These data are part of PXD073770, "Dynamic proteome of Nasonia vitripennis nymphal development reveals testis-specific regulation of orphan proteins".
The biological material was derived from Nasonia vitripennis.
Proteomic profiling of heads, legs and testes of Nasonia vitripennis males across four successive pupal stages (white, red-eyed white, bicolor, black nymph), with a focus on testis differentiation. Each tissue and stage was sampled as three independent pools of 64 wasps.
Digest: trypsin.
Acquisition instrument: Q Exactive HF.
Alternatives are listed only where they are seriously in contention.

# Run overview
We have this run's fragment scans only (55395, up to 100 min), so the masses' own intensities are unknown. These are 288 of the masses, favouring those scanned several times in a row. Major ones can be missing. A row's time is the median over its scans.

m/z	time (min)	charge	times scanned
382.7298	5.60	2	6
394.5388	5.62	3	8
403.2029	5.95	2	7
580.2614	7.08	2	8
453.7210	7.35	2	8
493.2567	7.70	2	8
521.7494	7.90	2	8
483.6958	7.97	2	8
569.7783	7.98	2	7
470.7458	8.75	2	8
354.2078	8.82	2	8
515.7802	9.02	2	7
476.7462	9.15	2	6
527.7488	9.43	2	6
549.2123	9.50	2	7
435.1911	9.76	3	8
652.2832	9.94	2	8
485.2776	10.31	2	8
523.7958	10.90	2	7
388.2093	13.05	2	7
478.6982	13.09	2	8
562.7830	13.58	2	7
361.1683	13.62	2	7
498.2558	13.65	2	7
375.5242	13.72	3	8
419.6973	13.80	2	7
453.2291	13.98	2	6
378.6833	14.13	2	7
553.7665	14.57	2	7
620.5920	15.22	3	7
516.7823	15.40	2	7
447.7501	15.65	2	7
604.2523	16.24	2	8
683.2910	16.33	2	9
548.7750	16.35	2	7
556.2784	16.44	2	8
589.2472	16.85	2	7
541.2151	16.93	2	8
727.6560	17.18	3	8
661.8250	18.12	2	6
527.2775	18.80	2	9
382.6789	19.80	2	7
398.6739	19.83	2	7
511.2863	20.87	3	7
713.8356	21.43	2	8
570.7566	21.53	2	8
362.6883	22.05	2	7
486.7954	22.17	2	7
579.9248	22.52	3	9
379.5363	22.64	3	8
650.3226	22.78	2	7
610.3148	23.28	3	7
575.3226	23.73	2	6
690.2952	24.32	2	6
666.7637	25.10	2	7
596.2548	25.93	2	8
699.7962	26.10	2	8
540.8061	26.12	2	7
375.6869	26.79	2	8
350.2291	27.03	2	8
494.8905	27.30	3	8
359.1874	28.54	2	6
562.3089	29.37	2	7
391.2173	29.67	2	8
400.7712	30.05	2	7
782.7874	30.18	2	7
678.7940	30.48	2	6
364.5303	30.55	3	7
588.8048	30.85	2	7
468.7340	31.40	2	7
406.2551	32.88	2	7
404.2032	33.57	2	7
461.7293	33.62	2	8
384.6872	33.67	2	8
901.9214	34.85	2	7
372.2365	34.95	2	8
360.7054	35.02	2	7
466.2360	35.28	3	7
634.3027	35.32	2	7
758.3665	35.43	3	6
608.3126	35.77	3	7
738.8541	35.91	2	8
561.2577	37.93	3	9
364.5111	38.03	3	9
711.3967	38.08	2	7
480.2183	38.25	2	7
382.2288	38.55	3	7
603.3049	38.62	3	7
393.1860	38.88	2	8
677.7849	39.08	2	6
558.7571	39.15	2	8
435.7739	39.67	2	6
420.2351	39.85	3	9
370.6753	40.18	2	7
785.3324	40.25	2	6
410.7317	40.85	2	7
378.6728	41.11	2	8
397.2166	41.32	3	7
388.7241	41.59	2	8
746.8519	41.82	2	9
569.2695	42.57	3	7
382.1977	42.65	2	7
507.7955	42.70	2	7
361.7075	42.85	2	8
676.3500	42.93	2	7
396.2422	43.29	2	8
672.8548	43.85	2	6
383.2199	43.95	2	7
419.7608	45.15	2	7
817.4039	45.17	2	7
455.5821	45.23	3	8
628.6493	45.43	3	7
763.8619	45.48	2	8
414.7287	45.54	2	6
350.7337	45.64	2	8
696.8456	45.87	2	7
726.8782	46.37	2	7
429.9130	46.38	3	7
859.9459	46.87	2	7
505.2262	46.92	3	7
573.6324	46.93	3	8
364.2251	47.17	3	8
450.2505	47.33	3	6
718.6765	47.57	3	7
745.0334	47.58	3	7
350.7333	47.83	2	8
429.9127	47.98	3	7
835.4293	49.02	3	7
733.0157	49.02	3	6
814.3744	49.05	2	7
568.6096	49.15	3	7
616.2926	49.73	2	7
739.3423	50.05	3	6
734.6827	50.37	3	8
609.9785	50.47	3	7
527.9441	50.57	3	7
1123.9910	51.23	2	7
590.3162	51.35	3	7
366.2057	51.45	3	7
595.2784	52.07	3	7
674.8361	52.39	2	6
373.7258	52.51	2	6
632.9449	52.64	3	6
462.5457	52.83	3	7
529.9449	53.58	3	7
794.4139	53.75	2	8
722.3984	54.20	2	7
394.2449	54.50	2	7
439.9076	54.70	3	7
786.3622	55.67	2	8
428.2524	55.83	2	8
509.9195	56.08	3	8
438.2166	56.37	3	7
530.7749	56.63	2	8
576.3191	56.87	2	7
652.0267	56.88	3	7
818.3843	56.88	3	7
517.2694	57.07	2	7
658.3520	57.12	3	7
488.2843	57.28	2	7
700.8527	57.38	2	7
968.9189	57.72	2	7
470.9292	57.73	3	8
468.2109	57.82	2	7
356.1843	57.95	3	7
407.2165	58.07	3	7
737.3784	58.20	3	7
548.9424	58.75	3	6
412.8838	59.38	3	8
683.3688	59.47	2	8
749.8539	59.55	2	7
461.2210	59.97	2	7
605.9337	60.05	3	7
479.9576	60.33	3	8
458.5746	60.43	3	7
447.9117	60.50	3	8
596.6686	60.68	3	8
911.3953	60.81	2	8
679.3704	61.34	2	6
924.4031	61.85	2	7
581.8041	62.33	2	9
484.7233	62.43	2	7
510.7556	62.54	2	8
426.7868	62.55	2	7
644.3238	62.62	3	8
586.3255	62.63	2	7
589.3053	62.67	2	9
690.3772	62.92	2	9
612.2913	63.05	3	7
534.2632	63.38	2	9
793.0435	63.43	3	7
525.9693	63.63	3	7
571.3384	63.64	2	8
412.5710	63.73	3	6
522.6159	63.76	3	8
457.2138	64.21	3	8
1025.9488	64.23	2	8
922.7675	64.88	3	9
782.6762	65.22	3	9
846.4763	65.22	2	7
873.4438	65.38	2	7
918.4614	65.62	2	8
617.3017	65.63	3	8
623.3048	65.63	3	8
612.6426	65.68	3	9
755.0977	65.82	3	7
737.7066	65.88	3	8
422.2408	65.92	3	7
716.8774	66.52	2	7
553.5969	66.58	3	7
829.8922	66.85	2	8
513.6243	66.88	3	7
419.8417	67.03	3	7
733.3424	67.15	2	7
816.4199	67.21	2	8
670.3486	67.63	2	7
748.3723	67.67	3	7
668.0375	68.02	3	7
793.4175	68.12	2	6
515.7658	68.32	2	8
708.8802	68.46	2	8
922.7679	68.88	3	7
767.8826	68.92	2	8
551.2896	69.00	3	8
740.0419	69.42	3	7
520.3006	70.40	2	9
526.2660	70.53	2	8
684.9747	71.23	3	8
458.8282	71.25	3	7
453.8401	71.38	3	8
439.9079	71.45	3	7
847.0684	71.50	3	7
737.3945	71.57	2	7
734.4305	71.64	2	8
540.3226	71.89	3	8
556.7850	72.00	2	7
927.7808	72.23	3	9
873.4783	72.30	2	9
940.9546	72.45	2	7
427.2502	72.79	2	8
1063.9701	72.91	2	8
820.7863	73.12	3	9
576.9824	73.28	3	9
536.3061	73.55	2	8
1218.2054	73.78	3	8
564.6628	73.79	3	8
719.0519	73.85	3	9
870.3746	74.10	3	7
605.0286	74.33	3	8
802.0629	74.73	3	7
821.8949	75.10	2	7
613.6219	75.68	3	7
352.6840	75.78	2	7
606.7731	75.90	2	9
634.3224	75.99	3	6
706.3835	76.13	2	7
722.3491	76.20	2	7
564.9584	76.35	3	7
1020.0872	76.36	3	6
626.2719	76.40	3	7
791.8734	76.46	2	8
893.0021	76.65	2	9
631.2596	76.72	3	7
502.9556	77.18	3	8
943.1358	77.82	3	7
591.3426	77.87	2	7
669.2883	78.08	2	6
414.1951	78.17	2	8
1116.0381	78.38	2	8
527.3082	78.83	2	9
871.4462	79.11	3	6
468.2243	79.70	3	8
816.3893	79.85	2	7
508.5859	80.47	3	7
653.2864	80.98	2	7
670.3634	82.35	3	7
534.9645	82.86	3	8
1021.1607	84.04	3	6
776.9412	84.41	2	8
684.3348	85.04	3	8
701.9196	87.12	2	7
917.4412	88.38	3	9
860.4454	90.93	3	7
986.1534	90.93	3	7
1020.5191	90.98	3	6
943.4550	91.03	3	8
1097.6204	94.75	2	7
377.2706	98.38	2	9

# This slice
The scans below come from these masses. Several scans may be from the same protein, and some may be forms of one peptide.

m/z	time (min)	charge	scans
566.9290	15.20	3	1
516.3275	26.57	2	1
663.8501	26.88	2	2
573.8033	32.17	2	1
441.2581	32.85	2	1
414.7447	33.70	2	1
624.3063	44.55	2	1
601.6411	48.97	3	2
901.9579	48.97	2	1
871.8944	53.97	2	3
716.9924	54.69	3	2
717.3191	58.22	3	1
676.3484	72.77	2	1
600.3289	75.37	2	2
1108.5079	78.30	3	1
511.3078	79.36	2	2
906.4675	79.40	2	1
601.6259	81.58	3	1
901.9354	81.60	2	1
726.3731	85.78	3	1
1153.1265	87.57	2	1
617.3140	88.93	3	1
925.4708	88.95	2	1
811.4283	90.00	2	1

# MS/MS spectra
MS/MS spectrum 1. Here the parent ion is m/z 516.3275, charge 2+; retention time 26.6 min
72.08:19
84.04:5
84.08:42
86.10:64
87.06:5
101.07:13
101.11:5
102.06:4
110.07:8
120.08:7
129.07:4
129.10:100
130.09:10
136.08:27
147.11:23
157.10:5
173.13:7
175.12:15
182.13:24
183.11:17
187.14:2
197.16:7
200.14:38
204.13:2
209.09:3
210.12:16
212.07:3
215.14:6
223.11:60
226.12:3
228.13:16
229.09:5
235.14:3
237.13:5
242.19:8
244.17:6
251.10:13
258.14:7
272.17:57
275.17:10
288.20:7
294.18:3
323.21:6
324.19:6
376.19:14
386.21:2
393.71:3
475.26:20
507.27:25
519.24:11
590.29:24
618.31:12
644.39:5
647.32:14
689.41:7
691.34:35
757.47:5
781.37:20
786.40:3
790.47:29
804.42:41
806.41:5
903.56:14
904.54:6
Possible sequences:
  KLTSTLLQK | high
Source protein: Glucosidase II subunit alpha (A0A7M6URH4)
Assignments: 84.04 [Q-NH3 immonium] | 84.08 [K-NH3 immonium] | 86.10 [L/I immonium] | 101.07 [Q immonium] | 101.11 [a1+] | 129.10 [y1-H2O+] | 130.09 [y1-NH3+] | 147.11 [y1+] | 242.19 [b2+] | 258.14 [y2-NH3+] | 275.17 [y2+] | 644.39 [b6+] | 689.41 [y6+] | 757.47 [b7+] | 790.47 [y7+] | 903.56 [y8+]
Probably co-isolated: QVLTDVSNR/2 at m/z 516.28, with 175.12 [y1+] | 228.13 [b2+] | 376.19 [y3+] | 475.26 [y4+] | 590.29 [y5+] | 691.34 [y6+] | 804.42 [y7+]

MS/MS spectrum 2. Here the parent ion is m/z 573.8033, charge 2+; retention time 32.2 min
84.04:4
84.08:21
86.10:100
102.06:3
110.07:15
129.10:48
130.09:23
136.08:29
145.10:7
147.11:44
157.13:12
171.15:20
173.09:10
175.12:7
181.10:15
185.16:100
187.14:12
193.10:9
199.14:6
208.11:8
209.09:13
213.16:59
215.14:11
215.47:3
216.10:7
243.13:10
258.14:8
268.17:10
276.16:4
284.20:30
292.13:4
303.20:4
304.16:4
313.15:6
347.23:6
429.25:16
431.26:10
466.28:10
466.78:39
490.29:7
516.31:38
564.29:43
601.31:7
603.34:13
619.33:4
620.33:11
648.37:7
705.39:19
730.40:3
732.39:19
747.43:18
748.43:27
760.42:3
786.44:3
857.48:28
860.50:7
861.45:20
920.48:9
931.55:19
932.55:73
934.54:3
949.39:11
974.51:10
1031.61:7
Possible sequences:
  ATIEEATNAVK | high
Source protein: Protein odr-4 homolog (100121663, A0A7M7LJK0)
Assignments: 84.04 [E-H2O immonium] | 84.08 [K-NH3 immonium] | 86.10 [L/I immonium] | 102.06 [E immonium] | 129.10 [y1-H2O+] | 130.09 [y1-NH3+] | 145.10 [a2+] | 147.11 [y1+] | 173.09 [b2+] | 258.14 [y5-NH3++] | 268.17 [b3-H2O+] | 431.26 [y4+] | 603.34 [y6+] | 732.39 [y7+] | 974.51 [y9+]
Probably co-isolated: IVAIKETLEK/2 at m/z 572.35, with 213.16 [b2+] | 276.16 [y2+] | 284.20 [b3+] | 490.29 [y4+] | 619.33 [y5+] | 747.43 [y6+] | 860.50 [y7+] | 931.55 [y8+]

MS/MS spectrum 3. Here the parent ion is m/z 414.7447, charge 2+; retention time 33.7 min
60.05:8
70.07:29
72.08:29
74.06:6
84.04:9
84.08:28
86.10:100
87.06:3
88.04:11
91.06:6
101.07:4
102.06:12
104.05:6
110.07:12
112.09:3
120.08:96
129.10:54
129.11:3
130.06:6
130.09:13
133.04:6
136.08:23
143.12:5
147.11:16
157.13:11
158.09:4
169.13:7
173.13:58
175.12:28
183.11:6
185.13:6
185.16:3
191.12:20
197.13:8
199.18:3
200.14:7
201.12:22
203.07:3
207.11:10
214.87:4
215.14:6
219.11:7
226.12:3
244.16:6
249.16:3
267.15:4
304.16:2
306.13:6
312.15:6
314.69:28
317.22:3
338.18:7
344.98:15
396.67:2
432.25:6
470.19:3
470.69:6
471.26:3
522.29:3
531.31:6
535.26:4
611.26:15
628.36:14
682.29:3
Possible sequences:
  TVPVDLGK | high
Source protein: Protein odr-4 homolog (100121663, A0A7M7LJK0)
Assignments: 70.07 [P immonium] | 72.08 [V immonium] | 74.06 [a1+] | 84.08 [K-NH3 immonium] | 86.10 [L/I immonium] | 88.04 [D immonium] | 129.10 [y1-H2O+] | 130.09 [y1-NH3+] | 147.11 [y1+] | 173.13 [a2+] | 183.11 [b2-H2O+] | 201.12 [b2+] | 312.15 [PVD internal] | 314.69 [y6++] | 317.22 [y3+] | 432.25 [y4+] | 531.31 [y5+] | 628.36 [y6+]

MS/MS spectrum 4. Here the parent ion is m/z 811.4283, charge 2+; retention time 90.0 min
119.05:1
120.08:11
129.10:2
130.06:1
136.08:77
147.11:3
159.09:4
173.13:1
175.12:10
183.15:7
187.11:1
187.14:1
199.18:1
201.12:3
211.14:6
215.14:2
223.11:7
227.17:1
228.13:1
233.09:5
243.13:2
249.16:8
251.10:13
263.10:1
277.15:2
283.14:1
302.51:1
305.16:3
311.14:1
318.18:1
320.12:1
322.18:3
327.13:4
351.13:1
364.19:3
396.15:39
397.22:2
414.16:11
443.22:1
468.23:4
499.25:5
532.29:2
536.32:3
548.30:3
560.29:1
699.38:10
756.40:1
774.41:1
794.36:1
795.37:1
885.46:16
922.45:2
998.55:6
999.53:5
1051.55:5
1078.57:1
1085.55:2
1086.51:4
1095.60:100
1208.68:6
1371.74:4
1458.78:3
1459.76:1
Possible sequences:
  YSYLPLWYTLFR | high
Source protein: Glucosidase II subunit alpha (A0A7M6URH4)
Assignments: 120.08 [F immonium] | 136.08 [Y immonium] | 159.09 [W immonium] | 175.12 [y1+] | 183.15 [LP-CO internal] | 187.14 [TL-CO internal] | 211.14 [LP internal] | 215.14 [TL internal] | 223.11 [a2+] | 233.09 [b2-H2O+] | 249.16 [YL-CO internal] | 251.10 [b2+] | 277.15 [YL internal] | 305.16 [y2-NH3+] | 322.18 [y2+] | 364.19 [SYL internal] | 396.15 [b3-H2O+] | 414.16 [b3+] | 536.32 [y4+] | 548.30 [y8++] | 699.38 [y5+] | 774.41 [PLWYTL internal] | 885.46 [y6+] | 998.55 [y7+] | 1078.57 [y8-NH3+] | 1086.51 [b8+] | 1095.60 [y8+] | 1208.68 [y9+] | 1371.74 [y10+] | 1458.78 [y11+]

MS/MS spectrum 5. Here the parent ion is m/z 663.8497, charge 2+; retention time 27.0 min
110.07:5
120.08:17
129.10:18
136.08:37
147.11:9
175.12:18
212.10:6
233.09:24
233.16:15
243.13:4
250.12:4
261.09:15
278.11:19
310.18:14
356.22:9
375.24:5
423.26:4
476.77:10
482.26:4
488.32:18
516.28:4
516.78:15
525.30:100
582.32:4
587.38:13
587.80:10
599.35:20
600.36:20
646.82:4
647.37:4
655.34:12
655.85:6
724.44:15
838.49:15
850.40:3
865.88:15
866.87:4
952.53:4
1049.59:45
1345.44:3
Possible sequences:
  YNPNNHVLTVR | high
Source protein: Glucosidase II subunit alpha (A0A7M6URH4)
Assignments: 110.07 [H immonium] | 136.08 [Y immonium] | 175.12 [y1+] | 212.10 [NP internal] | 250.12 [a2+] | 261.09 [b2-NH3+] | 278.11 [b2+] | 375.24 [y3+] | 476.77 [y8++] | 488.32 [y4+] | 516.28 [y9-H2O++] | 516.78 [y9-NH3++] | 525.30 [y9++] | 582.32 [y10++] | 587.38 [y5+] | 655.34 [prec-NH3++] | 724.44 [y6+] | 838.49 [y7+] | 952.53 [y8+] | 1049.59 [y9+]

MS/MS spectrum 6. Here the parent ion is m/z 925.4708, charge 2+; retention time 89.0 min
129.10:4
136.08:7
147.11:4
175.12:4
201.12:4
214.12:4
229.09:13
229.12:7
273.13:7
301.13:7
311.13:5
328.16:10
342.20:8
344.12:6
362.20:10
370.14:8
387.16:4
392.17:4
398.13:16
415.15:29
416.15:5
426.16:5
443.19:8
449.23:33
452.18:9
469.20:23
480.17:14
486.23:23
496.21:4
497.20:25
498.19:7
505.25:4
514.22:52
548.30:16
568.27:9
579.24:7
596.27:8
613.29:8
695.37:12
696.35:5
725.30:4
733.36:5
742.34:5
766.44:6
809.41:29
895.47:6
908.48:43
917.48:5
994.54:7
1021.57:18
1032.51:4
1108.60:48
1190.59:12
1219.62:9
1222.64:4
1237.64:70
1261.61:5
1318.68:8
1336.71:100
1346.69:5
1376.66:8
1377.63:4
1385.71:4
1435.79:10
Possible sequences:
  ADNNVVESIVNFVSGSAK | high
Source protein: Glucosidase II subunit alpha (A0A7M6URH4)
Assignments: 129.10 [y1-H2O+] | 147.11 [y1+] | 201.12 [y2-NH3+] | 214.12 [NV internal] | 229.09 [NN internal] | 229.12 [VE internal] | 328.16 [NNV internal] | 344.12 [DNN internal] | 362.20 [y4+] | 387.16 [a4+] | 398.13 [b4-NH3+] | 415.15 [b4+] | 443.19 [DNNV internal] | 449.23 [y5+] | 486.23 [a5+] | 496.21 [b5-H2O+] | 497.20 [b5-NH3+] | 514.22 [b5+] | 548.30 [y6+] | 596.27 [b6-NH3+] | 613.29 [b6+] | 695.37 [y7+] | 725.30 [b7-NH3+] | 742.34 [b7+] | 809.41 [y8+] | 908.48 [y9+] | 1021.57 [y10+] | 1108.60 [y11+] | 1219.62 [y12-H2O+] | 1237.64 [y12+] | 1336.71 [y13+] | 1435.79 [y14+]

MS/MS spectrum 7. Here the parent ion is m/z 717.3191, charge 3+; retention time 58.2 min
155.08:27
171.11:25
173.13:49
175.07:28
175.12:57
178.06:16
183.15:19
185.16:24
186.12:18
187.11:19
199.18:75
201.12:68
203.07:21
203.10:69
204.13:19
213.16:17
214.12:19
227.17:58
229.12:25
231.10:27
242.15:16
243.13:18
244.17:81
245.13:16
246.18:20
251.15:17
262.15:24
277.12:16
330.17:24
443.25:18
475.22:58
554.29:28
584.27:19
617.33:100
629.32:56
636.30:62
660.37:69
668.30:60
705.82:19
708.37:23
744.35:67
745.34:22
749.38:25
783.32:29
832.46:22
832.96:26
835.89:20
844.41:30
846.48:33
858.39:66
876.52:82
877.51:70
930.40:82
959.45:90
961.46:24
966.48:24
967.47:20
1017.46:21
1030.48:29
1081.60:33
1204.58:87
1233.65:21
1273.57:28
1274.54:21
Possible sequences:
  DSNYFLHNEATNN[Deamidated]GYYVK | high
Source protein: Glucosidase II subunit alpha (A0A7M6URH4)
Assignments: 175.07 [a2+] | 203.07 [b2+] | 246.18 [y2+] | 629.32 [y5+] | 705.82 [y12++] | 744.35 [y6+] | 835.89 [y14++] | 858.39 [y7+] | 959.45 [y8+] | 1030.48 [y9+] | 1273.57 [y11+] | 1274.54 [b11-H2O+]

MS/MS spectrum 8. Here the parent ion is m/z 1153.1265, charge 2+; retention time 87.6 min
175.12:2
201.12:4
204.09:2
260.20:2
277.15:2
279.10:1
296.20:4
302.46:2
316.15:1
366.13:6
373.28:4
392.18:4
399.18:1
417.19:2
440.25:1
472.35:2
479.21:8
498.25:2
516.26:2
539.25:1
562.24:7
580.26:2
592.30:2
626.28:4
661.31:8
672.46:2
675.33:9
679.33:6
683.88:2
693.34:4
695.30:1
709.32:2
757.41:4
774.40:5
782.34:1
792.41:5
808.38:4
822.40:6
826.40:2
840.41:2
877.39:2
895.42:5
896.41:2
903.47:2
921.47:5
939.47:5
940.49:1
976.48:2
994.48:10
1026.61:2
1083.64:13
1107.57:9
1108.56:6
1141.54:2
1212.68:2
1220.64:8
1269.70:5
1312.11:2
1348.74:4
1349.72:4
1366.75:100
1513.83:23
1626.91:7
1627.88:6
Possible sequences:
  VTLSDYLFPGEGPQESLVLLK | fairly high
Source protein: Protein odr-4 homolog (100121663, A0A7M7LJK0)
Assignments: 201.12 [b2+] | 260.20 [y2+] | 277.15 [YL internal] | 279.10 [DY internal] | 296.20 [b3-H2O+] | 316.15 [LSD internal] | 366.13 [SDY internal] | 373.28 [y3+] | 392.18 [DYL internal] | 417.19 [TLSD internal] | 472.35 [y4+] | 479.21 [LSDY internal] | 516.26 [b5+] | 539.25 [DYLF internal] | 661.31 [b6-H2O+] | 672.46 [y6+] | 679.33 [b6+] | 683.88 [y13++] | 757.41 [y14++] | 774.40 [b7-H2O+] | 792.41 [b7+] | 921.47 [b8-H2O+] | 939.47 [b8+] | 1026.61 [y9+] | 1083.64 [y10+] | 1212.68 [y11+] | 1269.70 [y12+] | 1348.74 [y13-H2O+] | 1349.72 [y13-NH3+] | 1366.75 [y13+] | 1513.83 [y14+] | 1626.91 [y15+]

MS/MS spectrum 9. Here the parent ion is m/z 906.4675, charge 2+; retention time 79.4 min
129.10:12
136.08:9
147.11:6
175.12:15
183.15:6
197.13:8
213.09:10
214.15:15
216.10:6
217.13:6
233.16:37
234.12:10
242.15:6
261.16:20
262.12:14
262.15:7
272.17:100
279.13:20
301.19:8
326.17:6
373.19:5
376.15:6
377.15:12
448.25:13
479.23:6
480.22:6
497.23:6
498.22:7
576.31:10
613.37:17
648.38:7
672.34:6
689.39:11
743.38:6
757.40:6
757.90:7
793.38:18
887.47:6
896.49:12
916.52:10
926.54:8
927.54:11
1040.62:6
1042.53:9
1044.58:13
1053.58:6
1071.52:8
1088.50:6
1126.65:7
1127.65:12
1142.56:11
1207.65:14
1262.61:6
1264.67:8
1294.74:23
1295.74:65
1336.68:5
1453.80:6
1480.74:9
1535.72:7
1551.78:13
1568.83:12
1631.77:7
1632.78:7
Possible sequences:
  FIAGSEYQNLLQSVSR | high
Source protein: Multiple inositol polyphosphate phosphatase 1 (A0A7M7PZ31)
Assignments: 136.08 [Y immonium] | 175.12 [y1+] | 216.10 [AGS internal] | 233.16 [a2+] | 242.15 [IAG internal] | 261.16 [b2+] | 262.15 [y2+] | 448.25 [y4+] | 576.31 [y5+] | 689.39 [y6+] | 916.52 [y8+] | 1044.58 [y9+] | 1207.65 [y10+] | 1336.68 [y11+] | 1480.74 [y13+] | 1551.78 [y14+]

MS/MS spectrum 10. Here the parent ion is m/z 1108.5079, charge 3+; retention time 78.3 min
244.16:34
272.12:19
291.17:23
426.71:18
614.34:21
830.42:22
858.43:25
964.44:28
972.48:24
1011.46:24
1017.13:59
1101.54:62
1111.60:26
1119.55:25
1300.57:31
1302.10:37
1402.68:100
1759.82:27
Possible sequences:
  FEGTTNDVHIWNDM[Oxidation]NEPSVFNGPEVTMPK isolated at M+2 | low
Source protein: Glucosidase II subunit alpha (A0A7M6URH4), if the peptide is right
Assignments: 244.16 [y2+] | 858.43 [y8+] | 972.48 [y9+] | 1011.46 [y18++] | 1101.54 [y10-H2O+] | 1119.55 [y10+] | 1402.68 [y13+]

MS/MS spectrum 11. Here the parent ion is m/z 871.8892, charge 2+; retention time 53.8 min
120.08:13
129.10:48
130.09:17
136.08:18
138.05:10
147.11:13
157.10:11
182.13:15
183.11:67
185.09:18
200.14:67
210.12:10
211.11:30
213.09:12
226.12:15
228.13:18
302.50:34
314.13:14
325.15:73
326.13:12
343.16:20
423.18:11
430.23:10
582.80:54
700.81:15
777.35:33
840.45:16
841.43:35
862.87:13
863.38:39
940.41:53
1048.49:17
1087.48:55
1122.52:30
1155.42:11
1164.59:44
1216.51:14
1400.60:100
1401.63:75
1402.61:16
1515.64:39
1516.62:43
Possible sequences:
  QVDPSEFYC[Carbamidomethyl]QNEVK | high
Source protein: Protein odr-4 homolog (100121663, A0A7M7LJK0)
Assignments: 120.08 [F immonium] | 129.10 [y1-H2O+] | 130.09 [y1-NH3+] | 136.08 [Y immonium] | 147.11 [y1+] | 157.10 [PS-CO internal] | 185.09 [PS internal] | 200.14 [a2+] | 210.12 [b2-H2O+] | 211.11 [b2-NH3+] | 213.09 [DP internal] | 228.13 [b2+] | 314.13 [PSE internal] | 325.15 [b3-H2O+] | 326.13 [b3-NH3+] | 343.16 [b3+] | 423.18 [b4-NH3+] | 700.81 [y11++] | 777.35 [y6+] | 862.87 [prec-H2O++] | 940.41 [y7+] | 1087.48 [y8+] | 1216.51 [y9+] | 1400.60 [y11+] | 1515.64 [y12+]

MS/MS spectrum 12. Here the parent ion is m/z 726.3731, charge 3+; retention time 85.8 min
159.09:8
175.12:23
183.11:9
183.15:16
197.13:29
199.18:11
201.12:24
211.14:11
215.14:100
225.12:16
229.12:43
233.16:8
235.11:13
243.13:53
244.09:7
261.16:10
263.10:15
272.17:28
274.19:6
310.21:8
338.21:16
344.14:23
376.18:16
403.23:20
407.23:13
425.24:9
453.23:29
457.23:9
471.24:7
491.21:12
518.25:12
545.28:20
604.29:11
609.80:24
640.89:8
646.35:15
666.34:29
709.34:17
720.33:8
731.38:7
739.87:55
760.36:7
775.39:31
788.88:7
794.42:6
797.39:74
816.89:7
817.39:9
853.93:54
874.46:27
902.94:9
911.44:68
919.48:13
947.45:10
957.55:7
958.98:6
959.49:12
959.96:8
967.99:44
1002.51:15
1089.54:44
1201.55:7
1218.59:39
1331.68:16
Possible sequences:
  ELLDLDFLESQVEKDVER | high
Source protein: Protein odr-4 homolog (100121663, A0A7M7LJK0)
Assignments: 175.12 [y1+] | 201.12 [LD-CO internal] | 215.14 [a2+] | 225.12 [b2-H2O+] | 229.12 [LD internal] | 233.16 [FL-CO internal] | 235.11 [DF-CO internal] | 243.13 [b2+] | 261.16 [FL internal] | 263.10 [DF internal] | 338.21 [b3-H2O+] | 344.14 [DLD internal] | 376.18 [LDF internal] | 403.23 [y3+] | 453.23 [b4-H2O+] | 457.23 [LDLD internal] | 471.24 [b4+] | 491.21 [DLDF internal] | 518.25 [y4+] | 545.28 [y9++] | 609.80 [y10++] | 646.35 [y5+] | 666.34 [y11++] | 739.87 [y12++] | 775.39 [y6+] | 788.88 [y13-NH3++] | 797.39 [y13++] | 853.93 [y14++] | 874.46 [y7+] | 911.44 [y15++] | 958.98 [y16-H2O++] | 959.49 [b8+] | 967.99 [y16++] | 1002.51 [y8+] | 1089.54 [y9+] | 1201.55 [y10-NH3+] | 1218.59 [y10+] | 1331.68 [y11+]

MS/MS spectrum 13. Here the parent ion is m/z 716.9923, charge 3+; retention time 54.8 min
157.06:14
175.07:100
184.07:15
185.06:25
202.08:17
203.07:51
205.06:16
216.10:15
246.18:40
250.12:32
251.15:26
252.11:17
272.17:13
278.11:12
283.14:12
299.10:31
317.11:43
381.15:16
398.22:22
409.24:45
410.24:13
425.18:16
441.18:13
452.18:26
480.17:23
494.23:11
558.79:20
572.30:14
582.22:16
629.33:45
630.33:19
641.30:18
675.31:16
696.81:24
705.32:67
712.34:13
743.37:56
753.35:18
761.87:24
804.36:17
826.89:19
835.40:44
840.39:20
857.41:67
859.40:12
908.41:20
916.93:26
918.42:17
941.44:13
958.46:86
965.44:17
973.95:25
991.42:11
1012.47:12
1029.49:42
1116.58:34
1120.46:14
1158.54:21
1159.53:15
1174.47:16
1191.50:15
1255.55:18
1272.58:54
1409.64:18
Against scan 7, the neutral mass is about 0.98 Da lighter. Recurring here: that scan's b2+, y2+ and y5+. Shifted by that mass: that scan's y6+ to 743.37, y7+ to 857.41, y8+ to 958.46, y9+ to 1029.49, y11+ to 1272.58.
Possible sequences:
  DSNYFLHNEATNNGYYVK | high
Source protein: Glucosidase II subunit alpha (A0A7M6URH4)
Assignments: 175.07 [a2+] | 184.07 [SN-H2O internal] | 185.06 [b2-H2O+] | 202.08 [SN internal] | 203.07 [b2+] | 216.10 [TN internal] | 246.18 [y2+] | 250.12 [NY-CO internal] | 251.15 [LH internal] | 252.11 [HN internal] | 278.11 [NY internal] | 299.10 [b3-H2O+] | 317.11 [b3+] | 381.15 [HNE internal] | 398.22 [FLH internal] | 409.24 [y3+] | 425.18 [NYF internal] | 480.17 [b4+] | 494.23 [LHNE internal] | 572.30 [y4+] | 629.33 [y5+] | 696.81 [y12-NH3++] | 705.32 [y12++] | 743.37 [y6+] | 753.35 [y13-NH3++] | 761.87 [y13++] | 826.89 [y14-NH3++] | 835.40 [y14++] | 840.39 [y7-NH3+] | 857.41 [y7+] | 908.41 [y15-NH3++] | 916.93 [y15++] | 941.44 [y8-NH3+] | 958.46 [y8+] | 965.44 [y16-NH3++] | 973.95 [y16++] | 991.42 [b8+] | 1012.47 [y9-NH3+] | 1029.49 [y9+] | 1120.46 [b9+] | 1158.54 [y10+] | 1174.47 [b10-NH3+] | 1191.50 [b10+] | 1255.55 [y11-NH3+] | 1272.58 [y11+] | 1409.64 [y12+]

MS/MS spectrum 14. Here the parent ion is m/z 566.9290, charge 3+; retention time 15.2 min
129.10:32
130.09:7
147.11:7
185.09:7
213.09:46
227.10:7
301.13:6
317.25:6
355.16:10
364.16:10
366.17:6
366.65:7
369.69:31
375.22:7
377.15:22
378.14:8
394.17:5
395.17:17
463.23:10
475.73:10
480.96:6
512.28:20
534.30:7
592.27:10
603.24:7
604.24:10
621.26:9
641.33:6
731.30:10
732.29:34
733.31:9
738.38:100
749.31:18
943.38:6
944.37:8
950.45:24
Possible sequences:
  QEHPEQPDPEHVEK | high
Source protein: Glucosidase II subunit alpha (A0A7M6URH4)
Assignments: 129.10 [y1-H2O+] | 130.09 [y1-NH3+] | 147.11 [y1+] | 185.09 [PD-CO internal] | 213.09 [PD internal] | 227.10 [PE internal] | 355.16 [PEQ internal] | 364.16 [EHP internal] | 366.65 [b6-NH3++] | 369.69 [y6++] | 375.22 [y3+] | 377.15 [b3-H2O+] | 378.14 [b3-NH3+] | 395.17 [b3+] | 463.23 [PEHV internal] | 475.73 [y8++] | 512.28 [y4+] | 592.27 [PEHVE internal] | 603.24 [b5-H2O+] | 604.24 [b5-NH3+] | 621.26 [b5+] | 641.33 [y5+] | 731.30 [b6-H2O+] | 732.29 [b6-NH3+] | 738.38 [y6+] | 749.31 [b6+] | 943.38 [b8-H2O+] | 944.37 [b8-NH3+] | 950.45 [y8+]

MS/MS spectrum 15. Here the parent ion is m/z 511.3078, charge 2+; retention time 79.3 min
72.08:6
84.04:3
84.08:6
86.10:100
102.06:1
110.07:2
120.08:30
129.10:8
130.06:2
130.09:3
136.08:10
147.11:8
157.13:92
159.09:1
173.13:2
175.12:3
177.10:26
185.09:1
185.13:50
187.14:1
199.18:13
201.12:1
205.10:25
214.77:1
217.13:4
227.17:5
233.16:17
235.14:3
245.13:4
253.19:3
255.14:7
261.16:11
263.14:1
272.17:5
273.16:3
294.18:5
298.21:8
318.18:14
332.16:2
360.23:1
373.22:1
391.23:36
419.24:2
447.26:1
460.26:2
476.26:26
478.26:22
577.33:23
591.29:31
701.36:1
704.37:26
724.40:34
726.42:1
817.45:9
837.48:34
Possible sequences:
  AILFVSPFK | high
Source protein: Glucosidase II subunit alpha (A0A7M6URH4)
Assignments: 72.08 [V immonium] | 84.08 [K-NH3 immonium] | 86.10 [L/I immonium] | 120.08 [F immonium] | 129.10 [y1-H2O+] | 130.09 [y1-NH3+] | 147.11 [y1+] | 157.13 [a2+] | 185.09 [SP internal] | 185.13 [b2+] | 199.18 [IL-CO internal] | 217.13 [PF-CO internal] | 227.17 [IL internal] | 233.16 [LF-CO internal] | 245.13 [PF internal] | 261.16 [LF internal] | 294.18 [y2+] | 298.21 [b3+] | 332.16 [SPF internal] | 360.23 [LFV internal] | 373.22 [y3-H2O+] | 391.23 [y3+] | 447.26 [LFVS internal] | 460.26 [y4-H2O+] | 478.26 [y4+] | 577.33 [y5+] | 724.40 [y6+] | 837.48 [y7+]

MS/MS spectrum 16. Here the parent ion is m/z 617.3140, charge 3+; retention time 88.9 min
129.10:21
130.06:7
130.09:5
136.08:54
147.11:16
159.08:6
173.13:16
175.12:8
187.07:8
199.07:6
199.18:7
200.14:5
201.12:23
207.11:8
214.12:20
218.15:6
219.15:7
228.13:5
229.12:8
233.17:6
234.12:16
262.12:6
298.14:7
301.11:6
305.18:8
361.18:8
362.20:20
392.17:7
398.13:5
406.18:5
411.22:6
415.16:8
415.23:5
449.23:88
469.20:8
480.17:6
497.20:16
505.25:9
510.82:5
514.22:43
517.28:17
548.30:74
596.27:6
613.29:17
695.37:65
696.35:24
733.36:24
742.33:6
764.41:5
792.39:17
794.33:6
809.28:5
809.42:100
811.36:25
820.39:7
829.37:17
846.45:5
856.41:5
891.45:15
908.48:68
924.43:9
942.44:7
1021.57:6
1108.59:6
Same neutral mass as scan 6, at another charge and at about the same time. The peaks in common include that scan's y4+, y5+, y6+, y7+, y8+, y9+, y10+ and y11+.
Possible sequences:
  ADNNVVESIVNFVSGSAK | high
Source protein: Glucosidase II subunit alpha (A0A7M6URH4)
Assignments: 129.10 [y1-H2O+] | 130.09 [y1-NH3+] | 147.11 [y1+] | 159.08 [a2+] | 187.07 [b2+] | 200.14 [y2-H2O+] | 201.12 [y2-NH3+] | 214.12 [NV internal] | 218.15 [y2+] | 229.12 [VE internal] | 234.12 [NF-CO internal] | 262.12 [NF internal] | 301.11 [b3+] | 305.18 [y3+] | 361.18 [VNF internal] | 362.20 [y4+] | 398.13 [b4-NH3+] | 415.16 [b4+] | 449.23 [y5+] | 497.20 [b5-NH3+] | 514.22 [b5+] | 548.30 [y6+] | 596.27 [b6-NH3+] | 613.29 [b6+] | 695.37 [y7+] | 742.33 [b7+] | 792.39 [y8-NH3+] | 809.42 [y8+] | 811.36 [b8-H2O+] | 829.37 [b8+] | 891.45 [y9-NH3+] | 908.48 [y9+] | 924.43 [b9-H2O+] | 942.44 [b9+] | 1021.57 [y10+] | 1108.59 [y11+]

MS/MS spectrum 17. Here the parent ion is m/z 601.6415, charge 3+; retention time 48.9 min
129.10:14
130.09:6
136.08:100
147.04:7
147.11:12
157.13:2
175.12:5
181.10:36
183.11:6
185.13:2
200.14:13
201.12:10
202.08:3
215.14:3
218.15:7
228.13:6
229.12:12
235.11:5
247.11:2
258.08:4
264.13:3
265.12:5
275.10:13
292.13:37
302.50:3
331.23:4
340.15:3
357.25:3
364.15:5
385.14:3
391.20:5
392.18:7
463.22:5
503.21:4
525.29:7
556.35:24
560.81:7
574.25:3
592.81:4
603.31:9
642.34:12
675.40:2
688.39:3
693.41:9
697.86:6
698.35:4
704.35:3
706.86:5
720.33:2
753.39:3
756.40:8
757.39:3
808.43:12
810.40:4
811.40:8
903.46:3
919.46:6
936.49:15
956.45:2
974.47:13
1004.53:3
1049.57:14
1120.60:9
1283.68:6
Possible sequences:
  YQVEYALQDHPQLAK | high
Source protein: Glucosidase II subunit alpha (A0A7M6URH4)
Assignments: 129.10 [y1-H2O+] | 130.09 [y1-NH3+] | 136.08 [Y immonium] | 147.11 [y1+] | 157.13 [AL-CO internal] | 185.13 [AL internal] | 200.14 [y2-H2O+] | 201.12 [y2-NH3+] | 218.15 [y2+] | 228.13 [QV internal] | 229.12 [VE internal] | 235.11 [YA internal] | 264.13 [a2+] | 275.10 [b2-NH3+] | 292.13 [b2+] | 331.23 [y3+] | 364.15 [EYA internal] | 391.20 [b3+] | 392.18 [VEY internal] | 463.22 [VEYA internal] | 503.21 [b4-NH3+] | 525.29 [y9++] | 556.35 [y5+] | 560.81 [y10++] | 642.34 [y11++] | 693.41 [y6+] | 697.86 [y12-H2O++] | 698.35 [y12-NH3++] | 706.86 [y12++] | 756.40 [y13++] | 808.43 [y7+] | 919.46 [y8-NH3+] | 936.49 [y8+] | 1049.57 [y9+] | 1120.60 [y10+] | 1283.68 [y11+]

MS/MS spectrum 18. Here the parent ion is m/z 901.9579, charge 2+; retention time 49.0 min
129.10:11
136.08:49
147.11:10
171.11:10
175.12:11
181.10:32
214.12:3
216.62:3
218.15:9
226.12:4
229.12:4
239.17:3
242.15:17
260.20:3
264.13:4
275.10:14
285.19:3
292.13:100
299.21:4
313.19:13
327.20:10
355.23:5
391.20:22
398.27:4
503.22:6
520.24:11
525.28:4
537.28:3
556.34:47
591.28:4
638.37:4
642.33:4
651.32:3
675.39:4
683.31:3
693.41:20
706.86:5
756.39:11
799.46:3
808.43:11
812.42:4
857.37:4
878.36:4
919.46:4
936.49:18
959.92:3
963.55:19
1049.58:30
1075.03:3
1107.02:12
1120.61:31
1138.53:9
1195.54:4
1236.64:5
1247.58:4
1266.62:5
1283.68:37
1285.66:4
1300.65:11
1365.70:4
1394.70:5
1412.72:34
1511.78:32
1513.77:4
The same neutral mass as scan 17, in a different charge state and at about the same time. Shared peaks include that scan's y8+, y9+, y9++, y10+, y11+, y11++, y12++ and y13++.
Possible sequences:
  YQVEYALQDHPQLAK | high
Source protein: Glucosidase II subunit alpha (A0A7M6URH4)
Assignments: 129.10 [y1-H2O+] | 136.08 [Y immonium] | 147.11 [y1+] | 218.15 [y2+] | 226.12 [PQ internal] | 229.12 [VE internal] | 242.15 [LQ internal] | 264.13 [a2+] | 275.10 [b2-NH3+] | 292.13 [b2+] | 313.19 [ALQ internal] | 391.20 [b3+] | 503.22 [b4-NH3+] | 520.24 [b4+] | 525.28 [y9++] | 556.34 [y5+] | 642.33 [y11++] | 683.31 [b5+] | 693.41 [y6+] | 706.86 [y12++] | 756.39 [y13++] | 808.43 [y7+] | 919.46 [y8-NH3+] | 936.49 [y8+] | 1049.58 [y9+] | 1120.61 [y10+] | 1247.58 [b10+] | 1283.68 [y11+] | 1394.70 [y12-H2O+] | 1412.72 [y12+] | 1511.78 [y13+]

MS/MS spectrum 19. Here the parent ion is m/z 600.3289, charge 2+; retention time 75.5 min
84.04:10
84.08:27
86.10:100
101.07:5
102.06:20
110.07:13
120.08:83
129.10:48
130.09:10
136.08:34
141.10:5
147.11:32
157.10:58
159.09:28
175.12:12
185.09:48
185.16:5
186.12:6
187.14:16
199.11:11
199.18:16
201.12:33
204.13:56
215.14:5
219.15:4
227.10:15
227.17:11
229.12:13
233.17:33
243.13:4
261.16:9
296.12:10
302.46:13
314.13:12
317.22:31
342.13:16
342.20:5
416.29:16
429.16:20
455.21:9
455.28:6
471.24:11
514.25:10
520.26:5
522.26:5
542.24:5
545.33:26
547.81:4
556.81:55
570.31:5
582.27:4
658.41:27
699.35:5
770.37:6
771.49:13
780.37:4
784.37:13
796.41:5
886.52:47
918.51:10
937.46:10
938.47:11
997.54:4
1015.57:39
Possible sequences:
  SPEDLIEVIGK | high
Source protein: Protein odr-4 homolog (100121663, A0A7M7LJK0)
Assignments: 84.04 [E-H2O immonium] | 84.08 [K-NH3 immonium] | 86.10 [L/I immonium] | 102.06 [E immonium] | 129.10 [y1-H2O+] | 130.09 [y1-NH3+] | 147.11 [y1+] | 157.10 [a2+] | 185.09 [b2+] | 186.12 [y2-H2O+] | 199.11 [PE-CO internal] | 199.18 [LI-CO internal] | 201.12 [DL-CO internal] | 204.13 [y2+] | 215.14 [IE-CO internal] | 227.10 [PE internal] | 227.17 [LI internal] | 229.12 [DL internal] | 243.13 [IE internal] | 296.12 [b3-H2O+] | 314.13 [b3+] | 317.22 [y3+] | 342.13 [PED internal] | 342.20 [DLI internal] | 416.29 [y4+] | 429.16 [b4+] | 455.21 [PEDL internal] | 455.28 [LIEV internal] | 514.25 [a5+] | 542.24 [b5+] | 545.33 [y5+] | 547.81 [y10-H2O++] | 556.81 [y10++] | 658.41 [y6+] | 771.49 [y7+] | 784.37 [b7+] | 886.52 [y8+] | 997.54 [y9-H2O+] | 1015.57 [y9+]

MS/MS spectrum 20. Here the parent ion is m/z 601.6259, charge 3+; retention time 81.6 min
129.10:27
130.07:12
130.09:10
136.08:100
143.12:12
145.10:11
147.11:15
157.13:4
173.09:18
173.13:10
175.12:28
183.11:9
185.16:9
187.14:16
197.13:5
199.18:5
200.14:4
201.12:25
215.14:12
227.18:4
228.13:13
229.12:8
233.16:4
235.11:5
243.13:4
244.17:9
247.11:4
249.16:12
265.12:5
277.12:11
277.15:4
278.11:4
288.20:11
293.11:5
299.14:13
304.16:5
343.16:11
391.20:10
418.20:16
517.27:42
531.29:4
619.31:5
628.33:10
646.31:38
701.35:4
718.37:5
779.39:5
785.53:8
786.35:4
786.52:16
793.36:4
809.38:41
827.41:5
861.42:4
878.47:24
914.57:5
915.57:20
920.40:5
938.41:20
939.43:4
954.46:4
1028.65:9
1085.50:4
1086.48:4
Possible sequences:
  LYNLDVFEYEVNER | high
Source protein: Glucosidase II subunit alpha (A0A7M6URH4)
Assignments: 136.08 [Y immonium] | 175.12 [y1+] | 200.14 [NL-CO internal] | 201.12 [LD-CO internal] | 228.13 [NL internal] | 229.12 [LD internal] | 249.16 [a2+] | 265.12 [EY-CO internal] | 277.12 [FE internal] | 277.15 [b2+] | 278.11 [YN internal] | 293.11 [EY internal] | 304.16 [y2+] | 343.16 [NLD internal] | 391.20 [b3+] | 418.20 [y3+] | 517.27 [y4+] | 619.31 [b5+] | 646.31 [y5+] | 701.35 [b6-NH3+] | 718.37 [b6+] | 809.38 [y6+] | 920.40 [y7-H2O+] | 938.41 [y7+] | 1085.50 [y8+]

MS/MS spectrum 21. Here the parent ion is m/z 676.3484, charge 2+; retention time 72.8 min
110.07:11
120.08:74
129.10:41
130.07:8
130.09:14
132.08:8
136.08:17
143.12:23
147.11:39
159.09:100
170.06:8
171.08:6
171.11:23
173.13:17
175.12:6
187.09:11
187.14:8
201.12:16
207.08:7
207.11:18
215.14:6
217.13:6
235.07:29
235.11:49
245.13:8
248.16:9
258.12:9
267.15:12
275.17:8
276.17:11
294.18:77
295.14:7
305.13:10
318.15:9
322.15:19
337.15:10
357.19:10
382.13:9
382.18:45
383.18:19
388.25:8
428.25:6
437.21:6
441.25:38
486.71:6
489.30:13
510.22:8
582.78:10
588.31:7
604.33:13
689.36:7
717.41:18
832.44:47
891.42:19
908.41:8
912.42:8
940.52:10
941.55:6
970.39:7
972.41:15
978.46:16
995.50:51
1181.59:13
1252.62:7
Possible sequences:
  VAWYDIDTLQK | high
Source protein: Glucosidase II subunit alpha (A0A7M6URH4)
Assignments: 129.10 [y1-H2O+] | 130.09 [y1-NH3+] | 136.08 [Y immonium] | 143.12 [a2+] | 147.11 [y1+] | 159.09 [W immonium] | 171.11 [b2+] | 275.17 [y2+] | 357.19 [b3+] | 388.25 [y3+] | 489.30 [y4+] | 582.78 [y9-NH3++] | 604.33 [y5+] | 717.41 [y6+] | 832.44 [y7+] | 995.50 [y8+] | 1181.59 [y9+] | 1252.62 [y10+]

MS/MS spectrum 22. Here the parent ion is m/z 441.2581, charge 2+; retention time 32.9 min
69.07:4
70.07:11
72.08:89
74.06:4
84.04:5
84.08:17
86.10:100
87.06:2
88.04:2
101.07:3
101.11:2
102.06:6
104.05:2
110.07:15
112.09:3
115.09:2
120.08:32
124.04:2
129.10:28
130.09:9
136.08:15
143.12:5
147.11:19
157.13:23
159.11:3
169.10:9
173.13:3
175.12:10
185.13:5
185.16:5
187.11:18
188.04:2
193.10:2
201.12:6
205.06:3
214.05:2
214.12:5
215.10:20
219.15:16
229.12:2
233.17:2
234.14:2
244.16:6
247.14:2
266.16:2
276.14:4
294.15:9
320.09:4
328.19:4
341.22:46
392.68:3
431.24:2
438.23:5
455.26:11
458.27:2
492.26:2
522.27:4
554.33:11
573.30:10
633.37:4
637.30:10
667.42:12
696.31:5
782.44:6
Possible sequences:
  VDIVNPPK | high
Source protein: Glucosidase II subunit alpha (A0A7M6URH4)
Assignments: 70.07 [P immonium] | 72.08 [V immonium] | 84.08 [K-NH3 immonium] | 86.10 [L/I immonium] | 87.06 [N immonium] | 88.04 [D immonium] | 101.11 [K immonium] | 129.10 [y1-H2O+] | 130.09 [y1-NH3+] | 147.11 [y1+] | 187.11 [a2+] | 201.12 [DI-CO internal] | 214.12 [VN internal] | 215.10 [b2+] | 229.12 [DI internal] | 244.16 [y2+] | 328.19 [b3+] | 341.22 [y3+] | 438.23 [y4-NH3+] | 455.26 [y4+] | 554.33 [y5+] | 667.42 [y6+] | 782.44 [y7+]

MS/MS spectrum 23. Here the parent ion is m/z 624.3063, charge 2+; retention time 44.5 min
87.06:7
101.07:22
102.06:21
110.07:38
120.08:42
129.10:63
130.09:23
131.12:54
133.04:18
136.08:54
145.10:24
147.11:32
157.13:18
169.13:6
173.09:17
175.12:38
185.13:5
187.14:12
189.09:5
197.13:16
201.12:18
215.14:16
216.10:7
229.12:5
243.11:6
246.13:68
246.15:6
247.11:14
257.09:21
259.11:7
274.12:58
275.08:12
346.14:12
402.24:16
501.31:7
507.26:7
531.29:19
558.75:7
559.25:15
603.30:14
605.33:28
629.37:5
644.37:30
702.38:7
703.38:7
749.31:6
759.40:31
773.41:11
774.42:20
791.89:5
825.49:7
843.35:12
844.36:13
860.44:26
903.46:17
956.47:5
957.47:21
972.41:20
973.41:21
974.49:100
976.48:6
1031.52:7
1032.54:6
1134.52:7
Possible sequences:
  LC[Carbamidomethyl]NTDLENLR | high
Source protein: Multiple inositol polyphosphate phosphatase 1 (A0A7M7PZ31)
Assignments: 87.06 [N immonium] | 102.06 [E immonium] | 133.04 [C(cam) immonium] | 175.12 [y1+] | 246.13 [a2+] | 274.12 [b2+] | 402.24 [y3+] | 531.29 [y4+] | 558.75 [y9-H2O++] | 559.25 [y9-NH3++] | 644.37 [y5+] | 759.40 [y6+] | 860.44 [y7+] | 956.47 [y8-H2O+] | 957.47 [y8-NH3+] | 974.49 [y8+] | 1134.52 [y9+]

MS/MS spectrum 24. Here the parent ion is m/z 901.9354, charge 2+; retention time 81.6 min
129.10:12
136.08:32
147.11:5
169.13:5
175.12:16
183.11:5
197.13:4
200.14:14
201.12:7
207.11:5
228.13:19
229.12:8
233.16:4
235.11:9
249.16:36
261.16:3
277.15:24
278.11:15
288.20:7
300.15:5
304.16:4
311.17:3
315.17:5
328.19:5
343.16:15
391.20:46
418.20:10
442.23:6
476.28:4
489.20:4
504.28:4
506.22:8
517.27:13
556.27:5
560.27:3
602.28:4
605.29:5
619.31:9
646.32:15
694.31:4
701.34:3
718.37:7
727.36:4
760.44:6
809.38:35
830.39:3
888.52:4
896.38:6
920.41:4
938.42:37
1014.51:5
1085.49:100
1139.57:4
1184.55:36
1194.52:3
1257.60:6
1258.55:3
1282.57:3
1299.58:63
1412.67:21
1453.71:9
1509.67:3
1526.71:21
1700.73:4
The same neutral mass as scan 20, in a different charge state and at about the same time. The peaks in common include that scan's y1+, y2+, y3+, y4+, y5+, y6+, y7+ and y8+.
Possible sequences:
  LYNLDVFEYEVNER | high
Source protein: Glucosidase II subunit alpha (A0A7M6URH4)
Assignments: 136.08 [Y immonium] | 175.12 [y1+] | 200.14 [NL-CO internal] | 201.12 [LD-CO internal] | 228.13 [NL internal] | 229.12 [LD internal] | 249.16 [a2+] | 277.15 [b2+] | 278.11 [YN internal] | 304.16 [y2+] | 328.19 [LDV internal] | 343.16 [NLD internal] | 391.20 [b3+] | 418.20 [y3+] | 442.23 [NLDV internal] | 476.28 [a4+] | 504.28 [b4+] | 506.22 [YNLD internal] | 517.27 [y4+] | 602.28 [b5-NH3+] | 619.31 [b5+] | 646.32 [y5+] | 718.37 [b6+] | 809.38 [y6+] | 920.41 [y7-H2O+] | 938.42 [y7+] | 1085.49 [y8+] | 1184.55 [y9+] | 1299.58 [y10+] | 1412.67 [y11+] | 1509.67 [y12-NH3+] | 1526.71 [y12+]

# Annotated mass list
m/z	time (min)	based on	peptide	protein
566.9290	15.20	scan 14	QEHPEQPDPEHVEK	Glucosidase II subunit alpha (A0A7M6URH4)
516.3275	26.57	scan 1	KLTSTLLQK	Glucosidase II subunit alpha (A0A7M6URH4)
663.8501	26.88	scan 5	YNPNNHVLTVR	Glucosidase II subunit alpha (A0A7M6URH4)
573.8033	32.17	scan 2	ATIEEATNAVK	Protein odr-4 homolog (A0A7M7LJK0)
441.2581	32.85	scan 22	VDIVNPPK	Glucosidase II subunit alpha (A0A7M6URH4)
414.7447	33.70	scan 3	TVPVDLGK	Protein odr-4 homolog (A0A7M7LJK0)
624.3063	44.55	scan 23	LC[Carbamidomethyl]NTDLENLR	Multiple inositol polyphosphate phosphatase 1 (A0A7M7PZ31)
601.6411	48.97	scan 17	YQVEYALQDHPQLAK	Glucosidase II subunit alpha (A0A7M6URH4)
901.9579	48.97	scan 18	YQVEYALQDHPQLAK	Glucosidase II subunit alpha (A0A7M6URH4)
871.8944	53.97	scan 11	QVDPSEFYC[Carbamidomethyl]QNEVK	Protein odr-4 homolog (A0A7M7LJK0)
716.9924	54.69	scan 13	DSNYFLHNEATNNGYYVK	Glucosidase II subunit alpha (A0A7M6URH4)
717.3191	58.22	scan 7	DSNYFLHNEATNN[Deamidated]GYYVK	Glucosidase II subunit alpha (A0A7M6URH4)
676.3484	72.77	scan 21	VAWYDIDTLQK	Glucosidase II subunit alpha (A0A7M6URH4)
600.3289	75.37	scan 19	SPEDLIEVIGK	Protein odr-4 homolog (A0A7M7LJK0)
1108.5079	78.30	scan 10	FEGTTNDVHIWNDM[Oxidation]NEPSVFNGPEVTMPK isolated at M+2 (uncertain)	Glucosidase II subunit alpha (A0A7M6URH4), if the peptide is right
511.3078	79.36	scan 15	AILFVSPFK	Glucosidase II subunit alpha (A0A7M6URH4)
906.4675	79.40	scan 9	FIAGSEYQNLLQSVSR	Multiple inositol polyphosphate phosphatase 1 (A0A7M7PZ31)
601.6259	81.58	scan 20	LYNLDVFEYEVNER	Glucosidase II subunit alpha (A0A7M6URH4)
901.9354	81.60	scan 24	LYNLDVFEYEVNER	Glucosidase II subunit alpha (A0A7M6URH4)
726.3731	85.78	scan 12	ELLDLDFLESQVEKDVER	Protein odr-4 homolog (A0A7M7LJK0)
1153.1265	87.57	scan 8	VTLSDYLFPGEGPQESLVLLK	Protein odr-4 homolog (A0A7M7LJK0)
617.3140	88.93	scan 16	ADNNVVESIVNFVSGSAK	Glucosidase II subunit alpha (A0A7M6URH4)
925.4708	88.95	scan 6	ADNNVVESIVNFVSGSAK	Glucosidase II subunit alpha (A0A7M6URH4)
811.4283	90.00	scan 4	YSYLPLWYTLFR	Glucosidase II subunit alpha (A0A7M6URH4)

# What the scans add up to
- Scans 1, 4, 5, 6, 7, 13, 14, 15, 16, 17, 18, 20, 21, 22 and 24: 11 peptides of Glucosidase II subunit alpha (A0A7M6URH4). These scans cover residues 101-115, 135-143, 175-188, 262-275, 312-329, 456-473, 687-698, 757-767, 853-861, 874-881 and 902-912 of its 928 residues. Scan 10 may belong here too.
- Scans 2, 3, 8, 11, 12 and 19: 6 peptides of Protein odr-4 homolog (100121663, A0A7M7LJK0). These scans cover residues 240-250, 310-320 and 368-428 of its 464 residues.
- Scans 9 and 23: 2 peptides of Multiple inositol polyphosphate phosphatase 1 (A0A7M7PZ31). These scans cover residues 105-114 and 230-245 of its 477 residues.